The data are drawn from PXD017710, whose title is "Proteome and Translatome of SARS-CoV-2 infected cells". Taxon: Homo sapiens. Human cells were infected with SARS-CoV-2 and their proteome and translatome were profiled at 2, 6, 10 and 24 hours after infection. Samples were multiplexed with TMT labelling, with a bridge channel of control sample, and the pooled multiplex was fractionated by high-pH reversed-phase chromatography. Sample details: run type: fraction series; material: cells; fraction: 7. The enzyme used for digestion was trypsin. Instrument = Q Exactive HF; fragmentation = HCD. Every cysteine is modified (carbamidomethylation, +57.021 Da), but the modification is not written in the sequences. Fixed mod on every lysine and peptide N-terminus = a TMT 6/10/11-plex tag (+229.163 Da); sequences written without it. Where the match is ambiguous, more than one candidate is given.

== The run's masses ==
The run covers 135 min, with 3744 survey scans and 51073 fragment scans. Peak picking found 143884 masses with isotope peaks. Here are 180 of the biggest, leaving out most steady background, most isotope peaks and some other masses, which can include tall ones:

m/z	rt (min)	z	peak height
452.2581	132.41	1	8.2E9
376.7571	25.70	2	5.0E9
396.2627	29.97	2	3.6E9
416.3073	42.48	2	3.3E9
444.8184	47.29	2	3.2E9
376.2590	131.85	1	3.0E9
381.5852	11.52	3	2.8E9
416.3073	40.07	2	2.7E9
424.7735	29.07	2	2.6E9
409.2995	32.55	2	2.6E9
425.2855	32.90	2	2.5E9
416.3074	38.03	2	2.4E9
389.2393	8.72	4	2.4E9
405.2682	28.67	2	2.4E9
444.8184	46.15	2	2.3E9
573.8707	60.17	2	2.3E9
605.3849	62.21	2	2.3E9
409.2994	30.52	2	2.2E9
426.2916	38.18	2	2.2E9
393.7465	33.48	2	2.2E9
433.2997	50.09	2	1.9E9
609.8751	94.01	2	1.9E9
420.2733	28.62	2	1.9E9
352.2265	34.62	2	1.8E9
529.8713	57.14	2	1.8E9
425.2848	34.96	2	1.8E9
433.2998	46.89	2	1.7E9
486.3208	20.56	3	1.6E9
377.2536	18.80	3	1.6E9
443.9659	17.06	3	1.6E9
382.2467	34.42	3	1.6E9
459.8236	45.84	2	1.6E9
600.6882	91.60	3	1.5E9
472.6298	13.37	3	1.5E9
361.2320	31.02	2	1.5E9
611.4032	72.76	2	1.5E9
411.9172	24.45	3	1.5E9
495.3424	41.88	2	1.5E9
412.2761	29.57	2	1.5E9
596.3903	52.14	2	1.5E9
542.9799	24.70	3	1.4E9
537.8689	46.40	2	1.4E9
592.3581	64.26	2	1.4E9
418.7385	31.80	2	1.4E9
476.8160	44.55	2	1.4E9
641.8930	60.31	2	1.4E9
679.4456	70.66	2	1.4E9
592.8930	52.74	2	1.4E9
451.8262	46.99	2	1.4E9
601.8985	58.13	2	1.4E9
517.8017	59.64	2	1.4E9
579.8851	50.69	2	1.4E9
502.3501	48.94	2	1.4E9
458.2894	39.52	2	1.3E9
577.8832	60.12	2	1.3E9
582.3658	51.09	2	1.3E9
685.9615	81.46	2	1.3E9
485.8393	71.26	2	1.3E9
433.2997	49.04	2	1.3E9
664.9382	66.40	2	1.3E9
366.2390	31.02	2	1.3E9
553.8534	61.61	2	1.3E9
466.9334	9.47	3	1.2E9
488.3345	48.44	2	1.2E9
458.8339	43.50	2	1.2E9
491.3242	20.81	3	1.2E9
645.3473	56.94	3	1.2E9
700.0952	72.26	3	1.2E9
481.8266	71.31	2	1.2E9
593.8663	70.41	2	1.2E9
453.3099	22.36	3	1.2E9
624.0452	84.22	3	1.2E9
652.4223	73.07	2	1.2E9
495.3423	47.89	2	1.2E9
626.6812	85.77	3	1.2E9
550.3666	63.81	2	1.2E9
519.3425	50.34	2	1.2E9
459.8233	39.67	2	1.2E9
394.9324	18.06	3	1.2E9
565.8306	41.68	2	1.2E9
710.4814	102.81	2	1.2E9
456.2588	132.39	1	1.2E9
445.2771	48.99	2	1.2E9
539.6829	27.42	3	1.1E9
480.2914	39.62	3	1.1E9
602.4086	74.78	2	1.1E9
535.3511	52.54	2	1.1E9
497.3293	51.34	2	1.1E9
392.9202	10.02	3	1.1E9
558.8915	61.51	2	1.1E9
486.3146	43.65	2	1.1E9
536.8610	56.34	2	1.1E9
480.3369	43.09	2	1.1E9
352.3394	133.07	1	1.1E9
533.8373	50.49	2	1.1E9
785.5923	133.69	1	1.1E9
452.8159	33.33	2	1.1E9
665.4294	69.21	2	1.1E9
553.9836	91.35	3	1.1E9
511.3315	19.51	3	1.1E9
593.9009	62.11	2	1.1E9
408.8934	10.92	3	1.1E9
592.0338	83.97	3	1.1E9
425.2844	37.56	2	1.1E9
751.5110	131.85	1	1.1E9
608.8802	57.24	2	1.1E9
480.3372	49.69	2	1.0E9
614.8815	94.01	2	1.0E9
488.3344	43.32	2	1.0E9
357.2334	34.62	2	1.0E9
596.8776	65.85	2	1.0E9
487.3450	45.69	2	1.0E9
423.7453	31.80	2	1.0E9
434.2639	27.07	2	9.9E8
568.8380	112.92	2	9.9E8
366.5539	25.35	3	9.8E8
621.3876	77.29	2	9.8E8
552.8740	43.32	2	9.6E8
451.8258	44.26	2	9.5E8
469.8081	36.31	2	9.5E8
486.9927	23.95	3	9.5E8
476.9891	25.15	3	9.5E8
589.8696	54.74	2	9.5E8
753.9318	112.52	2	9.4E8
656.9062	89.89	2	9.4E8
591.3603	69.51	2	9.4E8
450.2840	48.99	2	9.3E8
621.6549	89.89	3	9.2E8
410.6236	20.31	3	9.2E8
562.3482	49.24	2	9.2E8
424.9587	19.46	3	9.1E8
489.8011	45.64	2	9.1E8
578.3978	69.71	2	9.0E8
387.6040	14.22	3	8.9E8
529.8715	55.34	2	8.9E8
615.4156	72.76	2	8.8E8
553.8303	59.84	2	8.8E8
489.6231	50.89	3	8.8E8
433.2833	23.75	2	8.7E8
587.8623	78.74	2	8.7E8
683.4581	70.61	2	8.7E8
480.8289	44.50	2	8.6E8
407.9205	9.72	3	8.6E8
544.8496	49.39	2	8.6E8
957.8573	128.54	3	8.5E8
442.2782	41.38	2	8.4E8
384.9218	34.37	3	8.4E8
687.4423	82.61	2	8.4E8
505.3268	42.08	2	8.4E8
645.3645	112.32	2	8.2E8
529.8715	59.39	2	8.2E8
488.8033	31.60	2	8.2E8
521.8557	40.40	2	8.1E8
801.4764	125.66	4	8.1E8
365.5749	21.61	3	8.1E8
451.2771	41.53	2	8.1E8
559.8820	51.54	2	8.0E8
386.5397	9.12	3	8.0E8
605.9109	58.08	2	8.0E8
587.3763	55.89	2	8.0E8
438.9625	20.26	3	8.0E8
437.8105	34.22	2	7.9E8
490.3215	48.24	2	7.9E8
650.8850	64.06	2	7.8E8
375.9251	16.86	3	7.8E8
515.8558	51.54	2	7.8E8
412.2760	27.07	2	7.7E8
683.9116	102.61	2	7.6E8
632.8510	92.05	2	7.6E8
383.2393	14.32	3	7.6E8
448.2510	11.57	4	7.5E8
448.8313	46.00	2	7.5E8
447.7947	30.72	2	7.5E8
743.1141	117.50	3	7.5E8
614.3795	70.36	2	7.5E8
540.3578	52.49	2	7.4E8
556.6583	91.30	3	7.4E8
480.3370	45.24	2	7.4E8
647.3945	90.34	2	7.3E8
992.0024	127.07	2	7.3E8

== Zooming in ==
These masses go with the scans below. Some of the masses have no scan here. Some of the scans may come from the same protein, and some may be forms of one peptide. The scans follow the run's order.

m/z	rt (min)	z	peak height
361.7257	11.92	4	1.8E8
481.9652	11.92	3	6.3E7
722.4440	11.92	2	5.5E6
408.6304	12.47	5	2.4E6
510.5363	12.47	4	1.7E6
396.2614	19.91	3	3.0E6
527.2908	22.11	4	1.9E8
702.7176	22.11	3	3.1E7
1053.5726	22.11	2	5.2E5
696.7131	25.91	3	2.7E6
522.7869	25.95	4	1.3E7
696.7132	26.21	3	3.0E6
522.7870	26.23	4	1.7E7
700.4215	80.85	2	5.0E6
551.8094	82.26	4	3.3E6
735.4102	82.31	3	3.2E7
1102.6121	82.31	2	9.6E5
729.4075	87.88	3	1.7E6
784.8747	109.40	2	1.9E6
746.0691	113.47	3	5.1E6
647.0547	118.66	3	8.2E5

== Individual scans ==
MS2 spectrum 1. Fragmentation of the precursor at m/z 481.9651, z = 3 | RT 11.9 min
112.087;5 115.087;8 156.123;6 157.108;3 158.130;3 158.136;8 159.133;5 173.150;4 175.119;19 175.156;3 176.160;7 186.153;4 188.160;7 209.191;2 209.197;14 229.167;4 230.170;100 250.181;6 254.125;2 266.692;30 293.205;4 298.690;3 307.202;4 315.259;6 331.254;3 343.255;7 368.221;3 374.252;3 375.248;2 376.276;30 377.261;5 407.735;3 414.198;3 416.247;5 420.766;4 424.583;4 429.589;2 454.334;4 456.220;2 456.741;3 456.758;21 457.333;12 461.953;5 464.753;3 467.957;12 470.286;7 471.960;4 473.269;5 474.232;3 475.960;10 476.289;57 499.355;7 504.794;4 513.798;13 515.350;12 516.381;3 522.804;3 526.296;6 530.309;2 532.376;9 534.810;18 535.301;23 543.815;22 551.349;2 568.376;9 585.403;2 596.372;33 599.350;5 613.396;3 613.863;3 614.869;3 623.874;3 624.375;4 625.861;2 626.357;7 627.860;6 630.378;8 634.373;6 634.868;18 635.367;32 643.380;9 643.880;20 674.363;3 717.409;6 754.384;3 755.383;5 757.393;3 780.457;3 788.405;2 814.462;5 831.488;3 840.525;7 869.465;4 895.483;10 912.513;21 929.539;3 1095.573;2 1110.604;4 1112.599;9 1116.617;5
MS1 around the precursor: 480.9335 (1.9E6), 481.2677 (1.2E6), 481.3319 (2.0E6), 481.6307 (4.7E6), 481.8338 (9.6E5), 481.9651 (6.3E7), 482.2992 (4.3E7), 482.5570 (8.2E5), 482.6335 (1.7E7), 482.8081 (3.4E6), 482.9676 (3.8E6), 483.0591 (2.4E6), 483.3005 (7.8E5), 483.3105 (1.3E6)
Putative IDs:
#1 LRNPSDRK (firm, 98%)
Source protein: Vesicle-associated membrane protein-associated protein A (VAPA, Q9P0L0)
Ion assignments: [(376.276, "y1"), (532.376, "y2"), (266.692, "y2++"), (831.488, "y5"), (416.247, "y5++"), (473.269, "y6++"), (343.255, "b1"), (499.355, "b2"), (250.181, "b2++"), (613.396, "b3"), (307.202, "b3++"), (912.513, "b6"), (456.758, "b6++"), (534.810, "b7++"), (515.350, "y2-NH3"), (630.378, "y3-NH3"), (717.409, "y4-NH3"), (814.462, "y5-NH3"), (407.735, "y5-NH3++"), (464.753, "y6-NH3++"), (596.372, "b3-NH3"), (298.690, "b3-NH3++"), (780.457, "b5-NH3"), (895.483, "b6-NH3"), (526.296, "b7-NH3++"), (315.259, "a1"), (585.403, "a3"), (475.960, "parent-H2O+++"), (476.289, "parent-NH3+++"), (456.220, "internal PSDR"), (112.087, "R-NH3 immonium"), (230.170, "whole tag")]

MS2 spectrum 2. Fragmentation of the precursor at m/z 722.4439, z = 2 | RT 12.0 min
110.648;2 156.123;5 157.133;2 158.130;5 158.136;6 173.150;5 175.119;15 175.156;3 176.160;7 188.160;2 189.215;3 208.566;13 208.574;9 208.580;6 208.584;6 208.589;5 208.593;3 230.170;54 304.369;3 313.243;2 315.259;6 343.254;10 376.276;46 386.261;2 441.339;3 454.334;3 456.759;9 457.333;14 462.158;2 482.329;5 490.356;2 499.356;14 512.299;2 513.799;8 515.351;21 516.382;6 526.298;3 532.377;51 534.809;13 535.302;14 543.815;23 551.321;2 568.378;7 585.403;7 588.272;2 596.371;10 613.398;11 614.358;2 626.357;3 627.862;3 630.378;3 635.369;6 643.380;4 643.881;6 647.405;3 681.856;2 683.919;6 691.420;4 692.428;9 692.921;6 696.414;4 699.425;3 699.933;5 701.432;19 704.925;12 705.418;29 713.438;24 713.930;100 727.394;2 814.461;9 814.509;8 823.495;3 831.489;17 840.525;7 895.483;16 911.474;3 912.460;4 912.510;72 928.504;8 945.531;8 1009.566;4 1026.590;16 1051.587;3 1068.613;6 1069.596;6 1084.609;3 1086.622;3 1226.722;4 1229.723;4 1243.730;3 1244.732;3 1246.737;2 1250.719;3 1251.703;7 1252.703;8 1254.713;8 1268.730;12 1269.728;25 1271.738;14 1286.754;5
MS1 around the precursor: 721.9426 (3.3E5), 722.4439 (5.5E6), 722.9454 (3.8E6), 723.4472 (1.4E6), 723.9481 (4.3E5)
The same neutral mass as scan 1, in a different charge state and at about the same time. Shared peaks include that scan's b2, b3, b6, b6++, b7++, y1, y2 and y5.
Putative IDs:
#1 LRNPSDRK (firm, 99%)
Source protein: Vesicle-associated membrane protein-associated protein A (VAPA, Q9P0L0)
Ion assignments: [(376.276, "y1"), (532.377, "y2"), (647.405, "y3"), (831.489, "y5"), (945.531, "y6"), (551.321, "y7++"), (343.254, "b1"), (499.356, "b2"), (613.398, "b3"), (912.510, "b6"), (456.759, "b6++"), (1068.613, "b7"), (534.809, "b7++"), (515.351, "y2-NH3"), (630.378, "y3-NH3"), (814.461, "y5-NH3"), (928.504, "y6-NH3"), (1084.609, "y7-NH3"), (482.329, "b2-NH3"), (596.371, "b3-NH3"), (895.483, "b6-NH3"), (1051.587, "b7-NH3"), (526.298, "b7-NH3++"), (315.259, "a1"), (585.403, "a3"), (713.438, "parent-H2O++"), (713.930, "parent-NH3++"), (230.170, "whole tag")]

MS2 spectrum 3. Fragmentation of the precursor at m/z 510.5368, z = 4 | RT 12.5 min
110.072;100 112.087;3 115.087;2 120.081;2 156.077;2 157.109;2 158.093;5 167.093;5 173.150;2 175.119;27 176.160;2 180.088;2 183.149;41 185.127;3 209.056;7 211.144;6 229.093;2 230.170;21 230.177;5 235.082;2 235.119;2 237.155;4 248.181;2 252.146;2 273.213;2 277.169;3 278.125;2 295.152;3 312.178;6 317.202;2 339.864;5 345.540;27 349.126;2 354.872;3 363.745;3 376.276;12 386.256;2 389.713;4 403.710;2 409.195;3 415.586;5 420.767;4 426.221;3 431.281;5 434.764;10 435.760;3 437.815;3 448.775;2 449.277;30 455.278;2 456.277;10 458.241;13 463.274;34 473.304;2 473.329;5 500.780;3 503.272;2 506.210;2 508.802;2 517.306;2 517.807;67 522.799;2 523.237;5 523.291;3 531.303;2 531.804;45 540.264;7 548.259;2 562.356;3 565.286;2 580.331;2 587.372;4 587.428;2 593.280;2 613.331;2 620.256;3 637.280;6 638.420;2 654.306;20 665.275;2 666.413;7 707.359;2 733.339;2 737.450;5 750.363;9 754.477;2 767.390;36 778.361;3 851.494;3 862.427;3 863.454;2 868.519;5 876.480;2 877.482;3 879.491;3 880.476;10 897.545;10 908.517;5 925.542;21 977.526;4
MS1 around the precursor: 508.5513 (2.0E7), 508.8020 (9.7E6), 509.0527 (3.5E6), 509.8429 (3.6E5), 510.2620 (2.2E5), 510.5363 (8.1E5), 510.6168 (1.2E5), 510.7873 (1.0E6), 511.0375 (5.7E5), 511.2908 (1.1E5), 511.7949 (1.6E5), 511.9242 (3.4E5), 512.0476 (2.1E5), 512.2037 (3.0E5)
Putative IDs:
#1 SRPLANGHPILNNNHR (firm, 99%)
Source protein: Ceramide synthase 2 (CERS2, Q96G23)
Ion assignments: [(175.119, "y1"), (312.178, "y2"), (426.221, "y3"), (540.264, "y4"), (654.306, "y5"), (767.390, "y6"), (880.476, "y7"), (977.526, "y8"), (317.202, "b1"), (473.304, "b2"), (237.155, "b2++"), (754.477, "b5"), (868.519, "b6"), (434.764, "b6++"), (925.542, "b7"), (463.274, "b7++"), (531.804, "b8++"), (354.872, "b8+++"), (580.331, "b9++"), (157.109, "y1-H2O"), (158.093, "y1-NH3"), (295.152, "y2-NH3"), (409.195, "y3-NH3"), (523.237, "y4-NH3"), (637.280, "y5-NH3"), (750.363, "y6-NH3"), (863.454, "y7-NH3"), (456.277, "b2-NH3"), (277.169, "b3-NH3++"), (666.413, "b4-NH3"), (737.450, "b5-NH3"), (851.494, "b6-NH3"), (908.517, "b7-NH3"), (522.799, "b8-H2O++"), (523.291, "b8-NH3++"), (897.545, "a7"), (183.149, "internal PL-CO"), (185.127, "internal LA"), (211.144, "internal PL"), (229.093, "internal NN"), (235.119, "internal HP"), (110.072, "H immonium"), (112.087, "R-NH3 immonium"), (230.170, "whole tag")]

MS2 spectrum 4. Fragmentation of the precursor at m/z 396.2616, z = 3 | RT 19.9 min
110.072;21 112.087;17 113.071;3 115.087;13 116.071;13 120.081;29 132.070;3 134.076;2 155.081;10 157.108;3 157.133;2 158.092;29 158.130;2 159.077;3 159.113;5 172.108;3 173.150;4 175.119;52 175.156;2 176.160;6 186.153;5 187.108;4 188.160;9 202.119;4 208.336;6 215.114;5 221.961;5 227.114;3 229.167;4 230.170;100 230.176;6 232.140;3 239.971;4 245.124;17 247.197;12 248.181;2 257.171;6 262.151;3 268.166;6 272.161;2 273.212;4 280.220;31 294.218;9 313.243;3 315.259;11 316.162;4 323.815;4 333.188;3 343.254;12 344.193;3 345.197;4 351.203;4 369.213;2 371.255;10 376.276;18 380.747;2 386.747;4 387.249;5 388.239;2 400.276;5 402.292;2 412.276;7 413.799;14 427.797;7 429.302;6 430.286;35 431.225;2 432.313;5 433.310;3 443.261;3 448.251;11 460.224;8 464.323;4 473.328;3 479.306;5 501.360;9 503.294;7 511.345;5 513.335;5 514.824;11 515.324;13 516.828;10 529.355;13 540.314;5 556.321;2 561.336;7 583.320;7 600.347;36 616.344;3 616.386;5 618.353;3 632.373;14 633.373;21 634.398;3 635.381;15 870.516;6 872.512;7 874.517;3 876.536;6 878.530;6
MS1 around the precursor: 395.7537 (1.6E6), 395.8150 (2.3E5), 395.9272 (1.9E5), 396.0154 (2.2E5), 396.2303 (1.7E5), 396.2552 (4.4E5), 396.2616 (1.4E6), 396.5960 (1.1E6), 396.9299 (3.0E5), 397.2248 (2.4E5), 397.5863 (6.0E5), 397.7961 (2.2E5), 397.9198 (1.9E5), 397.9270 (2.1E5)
Putative IDs:
#1 KPGLTGR (firm, 99%)
Source protein: E3 ubiquitin-protein ligase UBR2 (UBR2, Q8IWV8)
Ion assignments: [(175.119, "y1"), (232.140, "y2"), (333.188, "y3"), (503.294, "y5"), (600.347, "y6"), (294.218, "b1++"), (371.255, "b3++"), (427.797, "b4++"), (157.108, "y1-H2O"), (158.092, "y1-NH3"), (215.114, "y2-NH3"), (316.162, "y3-NH3"), (583.320, "y6-NH3"), (112.087, "R-NH3 immonium"), (230.170, "whole tag")]

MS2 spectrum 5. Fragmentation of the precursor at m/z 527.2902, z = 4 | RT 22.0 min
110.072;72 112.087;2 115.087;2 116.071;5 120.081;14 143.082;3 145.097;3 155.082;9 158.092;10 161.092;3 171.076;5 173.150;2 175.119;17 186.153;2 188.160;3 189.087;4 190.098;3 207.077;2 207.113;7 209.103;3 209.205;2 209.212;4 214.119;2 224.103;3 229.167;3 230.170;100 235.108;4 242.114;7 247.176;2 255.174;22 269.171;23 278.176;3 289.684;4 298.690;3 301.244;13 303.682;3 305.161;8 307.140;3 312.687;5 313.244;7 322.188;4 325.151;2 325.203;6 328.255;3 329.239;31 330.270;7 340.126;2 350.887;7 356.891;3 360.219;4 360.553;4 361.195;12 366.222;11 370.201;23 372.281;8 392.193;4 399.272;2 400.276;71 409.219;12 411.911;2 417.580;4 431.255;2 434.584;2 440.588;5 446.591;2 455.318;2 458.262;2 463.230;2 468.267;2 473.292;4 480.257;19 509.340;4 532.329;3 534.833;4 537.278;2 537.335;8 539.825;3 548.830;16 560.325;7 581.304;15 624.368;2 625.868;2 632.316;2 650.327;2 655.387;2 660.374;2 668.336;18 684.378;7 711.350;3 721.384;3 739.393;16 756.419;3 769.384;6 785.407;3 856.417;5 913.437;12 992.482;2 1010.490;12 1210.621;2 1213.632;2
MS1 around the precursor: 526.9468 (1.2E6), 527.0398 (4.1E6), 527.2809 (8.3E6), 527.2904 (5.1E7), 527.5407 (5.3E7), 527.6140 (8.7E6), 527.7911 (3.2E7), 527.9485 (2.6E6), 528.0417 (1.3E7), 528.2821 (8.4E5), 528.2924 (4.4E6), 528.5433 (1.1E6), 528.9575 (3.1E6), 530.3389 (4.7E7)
Putative IDs:
#1 VAHSDKPGSTSTASFR (firm, 99%)
Source protein: Vesicle-associated membrane protein-associated protein A (VAPA, Q9P0L0)
Ion assignments: [(175.119, "y1"), (322.188, "y2"), (409.219, "y3"), (480.257, "y4"), (581.304, "y5"), (668.336, "y6"), (769.384, "y7"), (856.417, "y8"), (913.437, "y9"), (1010.490, "y10"), (684.378, "y11++"), (785.407, "y13++"), (329.239, "b1"), (400.276, "b2"), (537.335, "b3"), (269.171, "b3++"), (624.368, "b4"), (312.687, "b4++"), (739.393, "b5"), (370.201, "b5++"), (548.830, "b6++"), (366.222, "b6+++"), (625.868, "b8++"), (417.580, "b8+++"), (446.591, "b9+++"), (158.092, "y1-NH3"), (305.161, "y2-NH3"), (392.193, "y3-NH3"), (463.230, "y4-NH3"), (650.327, "y6-H2O"), (992.482, "y10-H2O"), (303.682, "b4-H2O++"), (721.384, "b5-H2O"), (361.195, "b5-H2O++"), (539.825, "b6-H2O++"), (660.374, "b9-H2O++"), (301.244, "a1"), (372.281, "a2"), (509.340, "a3"), (155.082, "internal PG"), (161.092, "internal ST-CO"), (171.076, "internal ST-H2O"), (189.087, "internal ST"), (207.113, "internal SF-CO"), (209.103, "internal AH"), (224.103, "internal PGS-H2O"), (235.108, "internal SF"), (242.114, "internal PGS"), (340.126, "internal HSD"), (455.318, "internal KP"), (473.292, "internal DK"), (560.325, "internal SDK"), (110.072, "H immonium"), (112.087, "R-NH3 immonium"), (120.081, "F immonium"), (230.170, "whole tag")]

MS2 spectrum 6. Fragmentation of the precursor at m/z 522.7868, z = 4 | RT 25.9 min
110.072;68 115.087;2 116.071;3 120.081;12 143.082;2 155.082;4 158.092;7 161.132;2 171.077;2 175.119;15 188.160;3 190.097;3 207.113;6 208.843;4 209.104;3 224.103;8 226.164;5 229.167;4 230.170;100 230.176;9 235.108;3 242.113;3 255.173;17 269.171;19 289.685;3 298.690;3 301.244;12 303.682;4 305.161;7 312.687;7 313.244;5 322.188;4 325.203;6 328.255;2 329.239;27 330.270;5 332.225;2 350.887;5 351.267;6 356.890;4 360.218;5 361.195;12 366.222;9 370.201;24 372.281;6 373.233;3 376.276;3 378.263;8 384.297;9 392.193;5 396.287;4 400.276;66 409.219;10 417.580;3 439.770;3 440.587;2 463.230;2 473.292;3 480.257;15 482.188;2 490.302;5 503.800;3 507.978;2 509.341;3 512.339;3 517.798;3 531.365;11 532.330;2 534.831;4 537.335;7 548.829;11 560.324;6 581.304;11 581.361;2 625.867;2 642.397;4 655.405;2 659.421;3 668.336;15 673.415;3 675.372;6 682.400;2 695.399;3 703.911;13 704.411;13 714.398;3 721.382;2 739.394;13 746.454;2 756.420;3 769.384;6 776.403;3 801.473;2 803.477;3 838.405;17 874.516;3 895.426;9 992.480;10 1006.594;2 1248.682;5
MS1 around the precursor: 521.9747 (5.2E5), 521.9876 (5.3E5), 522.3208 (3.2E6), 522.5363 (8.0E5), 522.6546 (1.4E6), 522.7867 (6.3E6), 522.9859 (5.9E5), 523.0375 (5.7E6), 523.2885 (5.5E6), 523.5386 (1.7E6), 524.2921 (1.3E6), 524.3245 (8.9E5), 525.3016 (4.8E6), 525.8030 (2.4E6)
Compared with scan 5, the neutral mass is about 18.01 Da lighter. Recurring here: scan 5's b8+++, y1, y2, y3, y4, y5, y6 and y7. Moved by the same mass, divided by the ion's charge: that scan's b9+++ to 440.587, y8 to 838.405, y9 to 895.426, y10 to 992.480, y11++ to 675.372.
Putative IDs:
#1 VAHSDKPGS[Dehydrated]TSTASFR (good, 90%)
Source protein: Vesicle-associated membrane protein-associated protein A (VAPA, Q9P0L0)
Ion assignments: [(175.119, "y1"), (322.188, "y2"), (409.219, "y3"), (480.257, "y4"), (581.304, "y5"), (668.336, "y6"), (769.384, "y7"), (838.405, "y8"), (895.426, "y9"), (992.480, "y10"), (675.372, "y11++"), (776.403, "y13++"), (329.239, "b1"), (400.276, "b2"), (537.335, "b3"), (269.171, "b3++"), (312.687, "b4++"), (739.394, "b5"), (370.201, "b5++"), (548.829, "b6++"), (366.222, "b6+++"), (625.867, "b8++"), (417.580, "b8+++"), (440.587, "b9+++"), (158.092, "y1-NH3"), (305.161, "y2-NH3"), (392.193, "y3-NH3"), (463.230, "y4-NH3"), (303.682, "b4-H2O++"), (721.382, "b5-H2O"), (361.195, "b5-H2O++"), (301.244, "a1"), (372.281, "a2"), (509.341, "a3"), (143.082, "internal S[Dehydrated]T-CO"), (155.082, "internal PG"), (171.077, "internal S[Dehydrated]T"), (207.113, "internal SF-CO"), (209.104, "internal AH"), (224.103, "internal PGS[Dehydrated]"), (235.108, "internal SF"), (473.292, "internal DK"), (512.339, "internal KPG"), (560.324, "internal SDK"), (581.361, "internal KPGS[Dehydrated]"), (110.072, "H immonium"), (120.081, "F immonium"), (230.170, "whole tag")]

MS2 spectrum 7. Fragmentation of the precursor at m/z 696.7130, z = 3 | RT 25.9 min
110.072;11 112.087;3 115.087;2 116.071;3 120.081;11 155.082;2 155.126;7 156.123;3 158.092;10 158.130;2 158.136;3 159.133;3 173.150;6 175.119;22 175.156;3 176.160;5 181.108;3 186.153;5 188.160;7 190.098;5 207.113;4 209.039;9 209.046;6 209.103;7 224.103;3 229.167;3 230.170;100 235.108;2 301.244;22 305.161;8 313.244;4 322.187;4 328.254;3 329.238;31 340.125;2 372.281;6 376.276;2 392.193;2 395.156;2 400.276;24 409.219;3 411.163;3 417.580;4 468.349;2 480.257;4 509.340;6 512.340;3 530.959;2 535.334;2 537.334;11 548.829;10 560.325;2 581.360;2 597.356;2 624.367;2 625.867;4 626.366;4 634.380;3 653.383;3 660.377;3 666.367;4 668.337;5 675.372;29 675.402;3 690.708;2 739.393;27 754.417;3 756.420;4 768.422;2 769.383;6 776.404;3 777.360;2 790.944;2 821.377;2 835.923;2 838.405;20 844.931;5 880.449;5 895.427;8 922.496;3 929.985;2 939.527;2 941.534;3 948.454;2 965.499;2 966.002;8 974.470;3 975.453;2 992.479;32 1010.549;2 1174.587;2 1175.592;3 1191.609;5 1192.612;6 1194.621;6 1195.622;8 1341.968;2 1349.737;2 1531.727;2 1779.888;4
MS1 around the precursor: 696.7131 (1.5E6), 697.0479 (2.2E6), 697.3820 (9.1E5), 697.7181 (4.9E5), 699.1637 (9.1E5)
The same neutral mass as scan 6, in a different charge state and at about the same time. Shared peaks include scan 6's y4, y6, y7, y8, y9, y10, y11++ and y13++.
Putative IDs:
#1 VAHSDKPGS[Dehydrated]TSTASFR (good, 90%)
Source protein: Vesicle-associated membrane protein-associated protein A (VAPA, Q9P0L0)
Ion assignments: [(175.119, "y1"), (322.187, "y2"), (409.219, "y3"), (480.257, "y4"), (668.337, "y6"), (769.383, "y7"), (838.405, "y8"), (895.427, "y9"), (992.479, "y10"), (1349.737, "y11"), (675.372, "y11++"), (776.404, "y13++"), (844.931, "y14++"), (880.449, "y15++"), (329.238, "b1"), (400.276, "b2"), (537.334, "b3"), (624.367, "b4"), (739.393, "b5"), (548.829, "b6++"), (597.356, "b7++"), (625.867, "b8++"), (660.377, "b9++"), (754.417, "b11++"), (158.092, "y1-NH3"), (305.161, "y2-NH3"), (392.193, "y3-NH3"), (821.377, "y8-NH3"), (974.470, "y10-H2O"), (975.453, "y10-NH3"), (666.367, "y11-H2O++"), (835.923, "y14-H2O++"), (301.244, "a1"), (372.281, "a2"), (509.340, "a3"), (690.708, "parent-H2O+++"), (155.082, "internal PG"), (181.108, "internal AH-CO"), (207.113, "internal SF-CO"), (209.103, "internal AH"), (224.103, "internal PGS[Dehydrated]"), (235.108, "internal SF"), (340.125, "internal HSD"), (411.163, "internal AHSD"), (512.340, "internal KPG"), (560.325, "internal SDK"), (581.360, "internal KPGS[Dehydrated]"), (110.072, "H immonium"), (112.087, "R-NH3 immonium"), (120.081, "F immonium"), (230.170, "whole tag"), (626.366, "b8++ isotope")]

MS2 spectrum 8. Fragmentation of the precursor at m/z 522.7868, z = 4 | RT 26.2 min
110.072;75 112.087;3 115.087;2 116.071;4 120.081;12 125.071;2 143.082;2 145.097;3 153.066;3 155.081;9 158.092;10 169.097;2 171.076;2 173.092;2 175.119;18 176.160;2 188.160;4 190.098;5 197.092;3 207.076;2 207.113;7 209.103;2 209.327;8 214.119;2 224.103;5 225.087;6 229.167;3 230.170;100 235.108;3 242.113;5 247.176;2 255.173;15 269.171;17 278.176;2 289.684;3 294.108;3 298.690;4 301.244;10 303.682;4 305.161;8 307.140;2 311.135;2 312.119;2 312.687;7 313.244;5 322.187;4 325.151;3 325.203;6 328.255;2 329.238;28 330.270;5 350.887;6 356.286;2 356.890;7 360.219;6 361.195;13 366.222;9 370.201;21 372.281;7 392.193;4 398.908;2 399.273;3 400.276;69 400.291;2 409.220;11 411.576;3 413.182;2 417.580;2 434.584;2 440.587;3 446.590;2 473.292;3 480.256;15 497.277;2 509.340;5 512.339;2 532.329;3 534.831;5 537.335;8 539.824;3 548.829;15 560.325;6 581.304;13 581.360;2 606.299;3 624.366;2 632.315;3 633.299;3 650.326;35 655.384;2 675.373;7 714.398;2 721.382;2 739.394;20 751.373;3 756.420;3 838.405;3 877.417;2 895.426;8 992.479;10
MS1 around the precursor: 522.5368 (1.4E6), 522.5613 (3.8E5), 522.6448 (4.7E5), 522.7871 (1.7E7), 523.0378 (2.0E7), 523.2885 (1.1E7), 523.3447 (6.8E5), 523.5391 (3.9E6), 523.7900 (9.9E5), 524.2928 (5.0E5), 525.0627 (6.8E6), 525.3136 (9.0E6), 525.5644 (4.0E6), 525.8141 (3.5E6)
The same precursor as scan 6 and at about the same time. A modification may sit on another residue here, which would move the fragments between the two sites. Recurring here: that scan's y2, y3, y4, y5, y8, y9, y10 and y11++.
Putative IDs:
#1 VAHSDKPGSTS[Dehydrated]TASFR (good, 90%)
Source protein: Vesicle-associated membrane protein-associated protein A (VAPA, Q9P0L0)
Ion assignments: [(175.119, "y1"), (322.187, "y2"), (409.220, "y3"), (480.256, "y4"), (581.304, "y5"), (650.326, "y6"), (751.373, "y7"), (838.405, "y8"), (895.426, "y9"), (992.479, "y10"), (675.373, "y11++"), (329.238, "b1"), (400.276, "b2"), (537.335, "b3"), (269.171, "b3++"), (624.366, "b4"), (312.687, "b4++"), (739.394, "b5"), (370.201, "b5++"), (548.829, "b6++"), (366.222, "b6+++"), (417.580, "b8+++"), (446.590, "b9+++"), (158.092, "y1-NH3"), (305.161, "y2-NH3"), (392.193, "y3-NH3"), (632.315, "y6-H2O"), (633.299, "y6-NH3"), (877.417, "y9-H2O"), (303.682, "b4-H2O++"), (721.382, "b5-H2O"), (361.195, "b5-H2O++"), (539.824, "b6-H2O++"), (301.244, "a1"), (372.281, "a2"), (509.340, "a3"), (143.082, "internal TS[Dehydrated]-CO"), (145.097, "internal TA-CO"), (153.066, "internal TS[Dehydrated]-H2O"), (155.081, "internal PG"), (171.076, "internal TS[Dehydrated]"), (173.092, "internal TA"), (207.113, "internal SF-CO"), (209.103, "internal AH"), (224.103, "internal PGS-H2O"), (235.108, "internal SF"), (242.113, "internal PGS"), (473.292, "internal DK"), (512.339, "internal KPG"), (560.325, "internal SDK"), (110.072, "H immonium"), (112.087, "R-NH3 immonium"), (120.081, "F immonium"), (230.170, "whole tag")]

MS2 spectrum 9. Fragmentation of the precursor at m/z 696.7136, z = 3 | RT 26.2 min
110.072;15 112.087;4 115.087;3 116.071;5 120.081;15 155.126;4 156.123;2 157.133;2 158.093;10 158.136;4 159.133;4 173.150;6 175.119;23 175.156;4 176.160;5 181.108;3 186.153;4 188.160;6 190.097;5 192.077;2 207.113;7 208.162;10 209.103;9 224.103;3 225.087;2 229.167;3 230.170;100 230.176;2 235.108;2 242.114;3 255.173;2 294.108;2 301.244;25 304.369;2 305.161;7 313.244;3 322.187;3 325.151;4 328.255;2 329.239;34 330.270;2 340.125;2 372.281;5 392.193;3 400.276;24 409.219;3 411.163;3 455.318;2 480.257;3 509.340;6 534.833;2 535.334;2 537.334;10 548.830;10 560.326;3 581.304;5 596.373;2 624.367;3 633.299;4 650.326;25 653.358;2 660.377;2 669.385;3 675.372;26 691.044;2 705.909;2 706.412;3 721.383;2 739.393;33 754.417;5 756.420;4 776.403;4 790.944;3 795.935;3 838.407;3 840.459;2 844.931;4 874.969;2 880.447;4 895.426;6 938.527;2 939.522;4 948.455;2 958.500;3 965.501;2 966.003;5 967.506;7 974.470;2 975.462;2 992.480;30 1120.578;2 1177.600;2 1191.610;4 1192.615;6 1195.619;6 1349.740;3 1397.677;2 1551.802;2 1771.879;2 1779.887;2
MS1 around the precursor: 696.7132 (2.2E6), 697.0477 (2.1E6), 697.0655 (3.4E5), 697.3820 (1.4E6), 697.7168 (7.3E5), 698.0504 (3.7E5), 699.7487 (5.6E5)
Same neutral mass as scan 6, in a different charge state and at about the same time. A modification may sit on another residue here, which would move the fragments between the two sites. Shared peaks include scan 6's y3, y4, y5, y8, y9, y10, y11++ and y13++.
Putative IDs:
#1 VAHSDKPGSTS[Dehydrated]TASFR (good, 85%)
Source protein: Vesicle-associated membrane protein-associated protein A (VAPA, Q9P0L0)
Ion assignments: [(175.119, "y1"), (322.187, "y2"), (409.219, "y3"), (480.257, "y4"), (581.304, "y5"), (650.326, "y6"), (838.407, "y8"), (895.426, "y9"), (992.480, "y10"), (1349.740, "y11"), (675.372, "y11++"), (1551.802, "y13"), (776.403, "y13++"), (844.931, "y14++"), (880.447, "y15++"), (329.239, "b1"), (400.276, "b2"), (537.334, "b3"), (624.367, "b4"), (739.393, "b5"), (548.830, "b6++"), (669.385, "b9++"), (754.417, "b11++"), (840.459, "b13++"), (158.093, "y1-NH3"), (305.161, "y2-NH3"), (392.193, "y3-NH3"), (633.299, "y6-NH3"), (974.470, "y10-H2O"), (975.462, "y10-NH3"), (721.383, "b5-H2O"), (660.377, "b9-H2O++"), (795.935, "b12-H2O++"), (874.969, "b14-H2O++"), (301.244, "a1"), (372.281, "a2"), (509.340, "a3"), (596.373, "a4"), (691.044, "parent-NH3+++"), (181.108, "internal AH-CO"), (207.113, "internal SF-CO"), (209.103, "internal AH"), (224.103, "internal PGS-H2O"), (235.108, "internal SF"), (242.114, "internal PGS"), (340.125, "internal HSD"), (411.163, "internal AHSD"), (455.318, "internal KP"), (560.326, "internal SDK"), (110.072, "H immonium"), (112.087, "R-NH3 immonium"), (120.081, "F immonium"), (230.170, "whole tag")]

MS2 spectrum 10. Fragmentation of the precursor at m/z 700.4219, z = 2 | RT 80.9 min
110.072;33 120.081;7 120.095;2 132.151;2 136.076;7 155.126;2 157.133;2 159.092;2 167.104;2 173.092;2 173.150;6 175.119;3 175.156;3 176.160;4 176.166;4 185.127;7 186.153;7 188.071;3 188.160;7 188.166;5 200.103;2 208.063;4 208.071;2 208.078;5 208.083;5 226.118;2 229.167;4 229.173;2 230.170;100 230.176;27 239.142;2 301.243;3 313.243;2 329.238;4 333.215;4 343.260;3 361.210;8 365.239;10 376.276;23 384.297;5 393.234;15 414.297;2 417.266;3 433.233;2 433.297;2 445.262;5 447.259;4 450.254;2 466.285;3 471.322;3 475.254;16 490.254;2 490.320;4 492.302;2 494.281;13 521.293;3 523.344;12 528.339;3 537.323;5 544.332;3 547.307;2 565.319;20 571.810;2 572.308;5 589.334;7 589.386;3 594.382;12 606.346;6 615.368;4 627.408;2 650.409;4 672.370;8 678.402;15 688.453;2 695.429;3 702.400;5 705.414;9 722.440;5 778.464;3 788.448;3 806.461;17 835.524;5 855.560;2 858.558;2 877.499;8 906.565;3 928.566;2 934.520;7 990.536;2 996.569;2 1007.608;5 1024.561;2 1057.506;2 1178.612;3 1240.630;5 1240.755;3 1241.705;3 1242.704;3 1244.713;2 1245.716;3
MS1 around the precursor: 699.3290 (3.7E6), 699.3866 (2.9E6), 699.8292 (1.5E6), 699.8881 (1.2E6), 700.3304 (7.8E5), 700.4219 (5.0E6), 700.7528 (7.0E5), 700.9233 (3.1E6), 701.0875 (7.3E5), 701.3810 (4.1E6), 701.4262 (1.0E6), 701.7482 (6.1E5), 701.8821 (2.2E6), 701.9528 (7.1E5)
Putative IDs:
#1 YTALQAFK (firm, 99%)
Source protein: E3 ubiquitin-protein ligase UBR2 (UBR2, Q8IWV8)
Ion assignments: [(376.276, "y1"), (523.344, "y2"), (594.382, "y3"), (722.440, "y4"), (835.524, "y5"), (906.565, "y6"), (1007.608, "y7"), (393.234, "b1"), (494.281, "b2"), (565.319, "b3"), (678.402, "b4"), (806.461, "b5"), (877.499, "b6"), (1024.561, "b7"), (705.414, "y4-NH3"), (547.307, "b3-H2O"), (788.448, "b5-H2O"), (365.239, "a1"), (466.285, "a2"), (537.323, "a3"), (650.409, "a4"), (778.464, "a5"), (996.569, "a7"), (120.081, "F immonium"), (136.076, "Y immonium"), (230.170, "whole tag")]

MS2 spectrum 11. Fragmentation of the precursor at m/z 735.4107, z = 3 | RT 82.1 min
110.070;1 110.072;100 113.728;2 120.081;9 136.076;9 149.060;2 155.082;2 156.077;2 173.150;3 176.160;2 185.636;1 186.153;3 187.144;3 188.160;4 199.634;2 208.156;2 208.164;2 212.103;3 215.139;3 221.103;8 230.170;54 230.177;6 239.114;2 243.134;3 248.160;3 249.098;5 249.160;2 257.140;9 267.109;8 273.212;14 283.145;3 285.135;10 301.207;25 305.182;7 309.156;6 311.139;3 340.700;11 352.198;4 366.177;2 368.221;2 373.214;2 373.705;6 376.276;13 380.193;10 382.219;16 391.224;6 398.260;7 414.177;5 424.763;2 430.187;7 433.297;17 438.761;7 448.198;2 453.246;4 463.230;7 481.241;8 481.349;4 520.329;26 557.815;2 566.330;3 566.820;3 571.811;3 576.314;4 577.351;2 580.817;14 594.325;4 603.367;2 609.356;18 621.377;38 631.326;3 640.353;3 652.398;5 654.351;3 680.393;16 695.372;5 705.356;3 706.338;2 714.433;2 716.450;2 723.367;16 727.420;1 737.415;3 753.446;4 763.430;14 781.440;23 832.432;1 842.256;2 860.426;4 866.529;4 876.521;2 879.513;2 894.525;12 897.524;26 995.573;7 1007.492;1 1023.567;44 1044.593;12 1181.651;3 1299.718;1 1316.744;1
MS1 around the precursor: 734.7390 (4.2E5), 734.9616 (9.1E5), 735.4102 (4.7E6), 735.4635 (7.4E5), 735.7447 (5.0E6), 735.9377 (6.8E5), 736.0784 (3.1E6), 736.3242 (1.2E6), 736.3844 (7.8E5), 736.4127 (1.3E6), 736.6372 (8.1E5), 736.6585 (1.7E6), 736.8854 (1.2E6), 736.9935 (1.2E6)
Putative IDs:
#1 APPNATLEHFYLTSGK (firm, 99%)
Source protein: Ceramide synthase 2 (CERS2, Q96G23)
Ion assignments: [(376.276, "y1"), (433.297, "y2"), (520.329, "y3"), (621.377, "y4"), (897.524, "y6"), (1044.593, "y7"), (1181.651, "y8"), (301.207, "b1"), (398.260, "b2"), (609.356, "b4"), (680.393, "b5"), (781.440, "b6"), (894.525, "b7"), (1023.567, "b8"), (580.817, "b9++"), (654.351, "b10++"), (603.367, "y4-H2O"), (716.450, "y5-H2O"), (879.513, "y6-H2O"), (763.430, "b6-H2O"), (876.521, "b7-H2O"), (571.811, "b9-H2O++"), (273.212, "a1"), (652.398, "a5"), (753.446, "a6"), (866.529, "a7"), (995.573, "a8"), (187.144, "internal TL-CO"), (212.103, "internal PN"), (215.139, "internal TL"), (239.114, "internal EH-CO"), (243.134, "internal LE"), (249.098, "internal EH-H2O"), (257.140, "internal HF-CO"), (267.109, "internal EH"), (283.145, "internal FY-CO"), (285.135, "internal HF"), (309.156, "internal PPN"), (311.139, "internal FY"), (380.193, "internal LEH"), (414.177, "internal EHF"), (448.198, "internal HFY"), (481.241, "internal TLEH"), (594.325, "internal PPNATL"), (110.072, "H immonium"), (120.081, "F immonium"), (136.076, "Y immonium"), (230.170, "whole tag")]

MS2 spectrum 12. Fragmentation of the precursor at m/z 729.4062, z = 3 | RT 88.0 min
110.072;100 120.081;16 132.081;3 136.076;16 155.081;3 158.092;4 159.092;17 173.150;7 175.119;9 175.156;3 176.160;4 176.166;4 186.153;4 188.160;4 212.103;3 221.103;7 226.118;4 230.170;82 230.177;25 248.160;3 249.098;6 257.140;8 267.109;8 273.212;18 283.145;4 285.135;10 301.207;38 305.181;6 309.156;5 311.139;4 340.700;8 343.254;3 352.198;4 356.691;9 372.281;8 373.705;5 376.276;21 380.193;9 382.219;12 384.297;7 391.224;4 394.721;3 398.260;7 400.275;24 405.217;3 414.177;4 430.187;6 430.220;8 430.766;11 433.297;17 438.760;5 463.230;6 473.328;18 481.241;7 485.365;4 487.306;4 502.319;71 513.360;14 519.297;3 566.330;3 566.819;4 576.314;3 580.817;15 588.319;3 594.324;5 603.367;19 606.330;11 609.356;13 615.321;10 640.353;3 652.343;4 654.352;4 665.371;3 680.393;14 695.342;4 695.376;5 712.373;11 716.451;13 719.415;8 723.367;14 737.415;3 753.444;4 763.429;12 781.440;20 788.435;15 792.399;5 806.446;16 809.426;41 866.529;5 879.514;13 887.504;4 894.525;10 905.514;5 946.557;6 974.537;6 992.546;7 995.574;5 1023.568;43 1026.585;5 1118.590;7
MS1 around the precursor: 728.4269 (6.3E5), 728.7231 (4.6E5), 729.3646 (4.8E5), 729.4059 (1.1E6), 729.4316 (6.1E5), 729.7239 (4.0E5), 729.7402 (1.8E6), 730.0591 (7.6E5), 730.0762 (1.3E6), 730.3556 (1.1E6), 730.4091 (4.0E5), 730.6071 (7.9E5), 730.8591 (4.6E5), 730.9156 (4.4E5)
Compared with scan 11, the neutral mass is about 18.01 Da lighter. Shared peaks include scan 11's b5, b6, b7, b8, b9++, b10++, y1 and y2. Shifted by that mass: that scan's y3 to 502.319, y4 to 603.367, y6 to 879.514, y7 to 1026.585.
Putative IDs:
#1 APPNATLEHFYLTS[Dehydrated]GK (good, 90%)
Source protein: Ceramide synthase 2 (CERS2, Q96G23)
Ion assignments: [(376.276, "y1"), (433.297, "y2"), (502.319, "y3"), (603.367, "y4"), (716.451, "y5"), (879.514, "y6"), (1026.585, "y7"), (301.207, "b1"), (398.260, "b2"), (609.356, "b4"), (680.393, "b5"), (781.440, "b6"), (894.525, "b7"), (1023.568, "b8"), (580.817, "b9++"), (654.352, "b10++"), (763.429, "b6-H2O"), (273.212, "a1"), (753.444, "a6"), (866.529, "a7"), (995.574, "a8"), (212.103, "internal PN"), (249.098, "internal EH-H2O"), (257.140, "internal HF-CO"), (267.109, "internal EH"), (283.145, "internal FY-CO"), (285.135, "internal HF"), (309.156, "internal PPN"), (311.139, "internal FY"), (380.193, "internal LEH"), (414.177, "internal EHF"), (481.241, "internal TLEH"), (594.324, "internal PPNATL"), (110.072, "H immonium"), (120.081, "F immonium"), (136.076, "Y immonium"), (230.170, "whole tag")]

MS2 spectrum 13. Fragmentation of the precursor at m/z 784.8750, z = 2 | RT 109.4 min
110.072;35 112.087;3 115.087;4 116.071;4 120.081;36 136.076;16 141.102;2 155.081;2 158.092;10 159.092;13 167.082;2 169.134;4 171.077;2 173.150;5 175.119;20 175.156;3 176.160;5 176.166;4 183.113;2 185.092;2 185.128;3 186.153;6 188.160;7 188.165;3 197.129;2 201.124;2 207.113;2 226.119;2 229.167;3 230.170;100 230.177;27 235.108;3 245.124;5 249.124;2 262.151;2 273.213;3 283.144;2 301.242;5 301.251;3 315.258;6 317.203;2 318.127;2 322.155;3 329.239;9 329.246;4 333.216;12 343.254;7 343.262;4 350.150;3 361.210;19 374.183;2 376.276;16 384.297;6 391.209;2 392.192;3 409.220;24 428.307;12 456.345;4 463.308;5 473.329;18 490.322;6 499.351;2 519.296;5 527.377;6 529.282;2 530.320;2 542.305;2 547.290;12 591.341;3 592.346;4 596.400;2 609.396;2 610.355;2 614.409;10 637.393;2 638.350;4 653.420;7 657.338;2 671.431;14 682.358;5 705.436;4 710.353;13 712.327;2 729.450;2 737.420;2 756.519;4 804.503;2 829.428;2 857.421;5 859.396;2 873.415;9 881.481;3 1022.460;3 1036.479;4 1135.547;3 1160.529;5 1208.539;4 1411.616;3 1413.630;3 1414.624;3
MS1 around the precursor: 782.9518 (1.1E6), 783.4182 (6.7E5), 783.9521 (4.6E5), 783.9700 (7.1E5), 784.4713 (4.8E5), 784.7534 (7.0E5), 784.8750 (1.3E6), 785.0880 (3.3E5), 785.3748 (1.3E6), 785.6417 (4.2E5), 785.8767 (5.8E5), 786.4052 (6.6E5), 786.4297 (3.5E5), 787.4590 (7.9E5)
Putative IDs:
#1 MWYFTSDFSR (firm, 99%)
Source protein: Isoform 8 of Trimethyllysine dioxygenase, mitochondrial (TMLHE, Q9NVH6-8) (or a close relative)
Ion assignments: [(175.119, "y1"), (262.151, "y2"), (409.220, "y3"), (712.327, "y6"), (859.396, "y7"), (1022.460, "y8"), (1208.539, "y9"), (361.210, "b1"), (547.290, "b2"), (710.353, "b3"), (857.421, "b4"), (1160.529, "b7"), (158.092, "y1-NH3"), (245.124, "y2-NH3"), (391.209, "y3-H2O"), (392.192, "y3-NH3"), (529.282, "b2-H2O"), (333.216, "a1"), (519.296, "a2"), (682.358, "a3"), (829.428, "a4"), (112.087, "R-NH3 immonium"), (120.081, "F immonium"), (136.076, "Y immonium"), (159.092, "W immonium"), (230.170, "whole tag")]

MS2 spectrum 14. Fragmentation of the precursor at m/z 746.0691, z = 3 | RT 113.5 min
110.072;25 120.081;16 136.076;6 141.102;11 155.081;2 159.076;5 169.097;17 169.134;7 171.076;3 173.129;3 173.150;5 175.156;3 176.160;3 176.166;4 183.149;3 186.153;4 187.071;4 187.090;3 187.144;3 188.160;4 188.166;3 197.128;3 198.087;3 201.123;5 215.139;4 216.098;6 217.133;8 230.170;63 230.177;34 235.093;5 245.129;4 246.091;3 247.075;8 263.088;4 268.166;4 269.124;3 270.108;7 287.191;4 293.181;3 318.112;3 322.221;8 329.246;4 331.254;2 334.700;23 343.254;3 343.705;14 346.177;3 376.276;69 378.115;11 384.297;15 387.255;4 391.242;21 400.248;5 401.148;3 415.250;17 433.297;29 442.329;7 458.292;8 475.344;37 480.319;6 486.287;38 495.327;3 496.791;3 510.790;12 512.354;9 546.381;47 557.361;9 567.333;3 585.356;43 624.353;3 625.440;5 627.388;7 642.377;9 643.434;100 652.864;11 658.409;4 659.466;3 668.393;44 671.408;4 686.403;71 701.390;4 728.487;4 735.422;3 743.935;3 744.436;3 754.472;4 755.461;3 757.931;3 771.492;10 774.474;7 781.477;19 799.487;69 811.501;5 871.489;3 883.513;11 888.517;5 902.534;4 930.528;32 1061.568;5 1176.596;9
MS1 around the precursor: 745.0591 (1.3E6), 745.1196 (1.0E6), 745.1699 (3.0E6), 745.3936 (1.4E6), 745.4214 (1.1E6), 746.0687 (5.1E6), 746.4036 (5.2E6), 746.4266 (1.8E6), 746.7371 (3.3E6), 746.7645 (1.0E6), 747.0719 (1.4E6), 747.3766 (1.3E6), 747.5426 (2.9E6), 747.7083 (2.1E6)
Putative IDs:
#1 GQAVTLMMDATNMPAVK (firm, 99%)
Source protein: Squalene synthase (FDFT1, P37268)
Ion assignments: [(376.276, "y1"), (475.344, "y2"), (546.381, "y3"), (643.434, "y4"), (322.221, "y4++"), (774.474, "y5"), (888.517, "y6"), (287.191, "b1"), (415.250, "b2"), (486.287, "b3"), (585.356, "b4"), (686.403, "b5"), (799.487, "b6"), (930.528, "b7"), (1061.568, "b8"), (1176.596, "b9"), (871.489, "y6-NH3"), (668.393, "b5-H2O"), (781.477, "b6-H2O"), (387.255, "a2"), (458.292, "a3"), (557.361, "a4"), (658.409, "a5"), (771.492, "a6"), (902.534, "a7"), (141.102, "internal PA-CO"), (159.076, "internal DA-CO"), (169.097, "internal PA"), (173.129, "internal VT-CO"), (187.071, "internal DA"), (187.144, "internal TL-CO"), (197.128, "internal TL-H2O"), (198.087, "internal TN-H2O"), (201.123, "internal VT"), (215.139, "internal TL"), (216.098, "internal TN"), (235.093, "internal MM-CO"), (246.091, "internal NM"), (247.075, "internal MD"), (263.088, "internal MM"), (268.166, "internal PAV"), (318.112, "internal MDA"), (346.177, "internal TLM"), (378.115, "internal MMD"), (230.170, "whole tag")]

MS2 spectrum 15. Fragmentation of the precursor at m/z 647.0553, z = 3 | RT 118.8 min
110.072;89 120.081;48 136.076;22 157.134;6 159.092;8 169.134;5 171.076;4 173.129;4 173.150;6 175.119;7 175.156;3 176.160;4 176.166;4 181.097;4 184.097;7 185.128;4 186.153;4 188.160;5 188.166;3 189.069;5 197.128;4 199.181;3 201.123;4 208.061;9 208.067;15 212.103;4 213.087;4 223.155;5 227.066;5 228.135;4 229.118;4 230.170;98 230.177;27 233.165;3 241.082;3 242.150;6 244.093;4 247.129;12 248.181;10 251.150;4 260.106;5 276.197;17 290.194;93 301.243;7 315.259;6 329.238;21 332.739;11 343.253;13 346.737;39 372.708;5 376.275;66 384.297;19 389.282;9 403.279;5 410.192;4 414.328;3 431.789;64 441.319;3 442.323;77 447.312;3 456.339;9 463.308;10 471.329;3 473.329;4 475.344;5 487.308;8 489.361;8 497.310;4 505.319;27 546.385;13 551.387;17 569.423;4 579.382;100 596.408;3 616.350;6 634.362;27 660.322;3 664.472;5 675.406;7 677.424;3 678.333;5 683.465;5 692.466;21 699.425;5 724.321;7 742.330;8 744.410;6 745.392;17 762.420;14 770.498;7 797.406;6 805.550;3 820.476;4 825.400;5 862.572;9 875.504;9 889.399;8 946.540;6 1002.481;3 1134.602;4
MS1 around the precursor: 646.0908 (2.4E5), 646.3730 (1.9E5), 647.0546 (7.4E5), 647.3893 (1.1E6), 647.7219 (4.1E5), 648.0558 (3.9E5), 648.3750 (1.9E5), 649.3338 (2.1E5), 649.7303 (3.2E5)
Putative IDs:
#1 VLHLIGMALQEEK (firm, 99%)
Source protein: E3 ubiquitin-protein ligase UBR2 (UBR2, Q8IWV8)
Ion assignments: [(376.275, "y1"), (505.319, "y2"), (634.362, "y3"), (762.420, "y4"), (875.504, "y5"), (946.540, "y6"), (1134.602, "y8"), (329.238, "b1"), (442.323, "b2"), (579.382, "b3"), (290.194, "b3++"), (692.466, "b4"), (346.737, "b4++"), (805.550, "b5"), (403.279, "b5++"), (862.572, "b6"), (431.789, "b6++"), (497.310, "b7++"), (487.308, "y2-H2O"), (616.350, "y3-H2O"), (744.410, "y4-H2O"), (745.392, "y4-NH3"), (372.708, "y4-H2O++"), (301.243, "a1"), (414.328, "a2"), (551.387, "a3"), (664.472, "a4"), (157.134, "internal AL-CO"), (185.128, "internal AL"), (189.069, "internal GM"), (223.155, "internal LH-CO"), (242.150, "internal LQ"), (251.150, "internal LH"), (260.106, "internal GMA"), (110.072, "H immonium"), (230.170, "whole tag")]

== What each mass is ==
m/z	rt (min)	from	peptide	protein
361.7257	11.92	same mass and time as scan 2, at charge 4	LRNPSDRK	VAPA
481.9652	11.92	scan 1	LRNPSDRK	VAPA
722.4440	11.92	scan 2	LRNPSDRK	VAPA
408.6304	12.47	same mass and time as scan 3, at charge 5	SRPLANGHPILNNNHR	CERS2
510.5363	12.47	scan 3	SRPLANGHPILNNNHR	CERS2
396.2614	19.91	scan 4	KPGLTGR	UBR2
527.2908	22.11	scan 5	VAHSDKPGSTSTASFR	VAPA
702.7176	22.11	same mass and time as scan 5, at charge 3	VAHSDKPGSTSTASFR	VAPA
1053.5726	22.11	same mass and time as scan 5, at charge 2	VAHSDKPGSTSTASFR	VAPA
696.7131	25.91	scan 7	VAHSDKPGS[Dehydrated]TSTASFR	VAPA
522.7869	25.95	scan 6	VAHSDKPGS[Dehydrated]TSTASFR	VAPA
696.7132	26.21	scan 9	VAHSDKPGSTS[Dehydrated]TASFR	VAPA
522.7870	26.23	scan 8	VAHSDKPGSTS[Dehydrated]TASFR	VAPA
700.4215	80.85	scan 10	YTALQAFK	UBR2
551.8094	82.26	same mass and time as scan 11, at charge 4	APPNATLEHFYLTSGK	CERS2
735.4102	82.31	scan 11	APPNATLEHFYLTSGK	CERS2
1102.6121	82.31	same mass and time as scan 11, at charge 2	APPNATLEHFYLTSGK	CERS2
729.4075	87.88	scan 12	APPNATLEHFYLTS[Dehydrated]GK	CERS2
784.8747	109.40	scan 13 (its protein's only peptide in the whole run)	MWYFTSDFSR	TMLHE (or a close relative) (rests on one peptide)
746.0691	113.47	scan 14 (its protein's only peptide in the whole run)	GQAVTLMMDATNMPAVK	FDFT1 (rests on one peptide)
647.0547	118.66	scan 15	VLHLIGMALQEEK	UBR2

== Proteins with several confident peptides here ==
- Scans 1, 2, 5, 6, 7, 8 and 9: 2 peptides of Vesicle-associated membrane protein-associated protein A (VAPA, Q9P0L0). These scans cover residues 39-46 and 206-221 of its 249 residues.
- Scans 3, 11 and 12: 2 peptides of Ceramide synthase 2 (CERS2, Q96G23). These scans cover residues 78-93 and 362-377 of its 380 residues.
- Scans 4, 10 and 15: 3 peptides of E3 ubiquitin-protein ligase UBR2 (UBR2, Q8IWV8). These scans cover residues 463-470, 822-828 and 924-936 of its 1755 residues.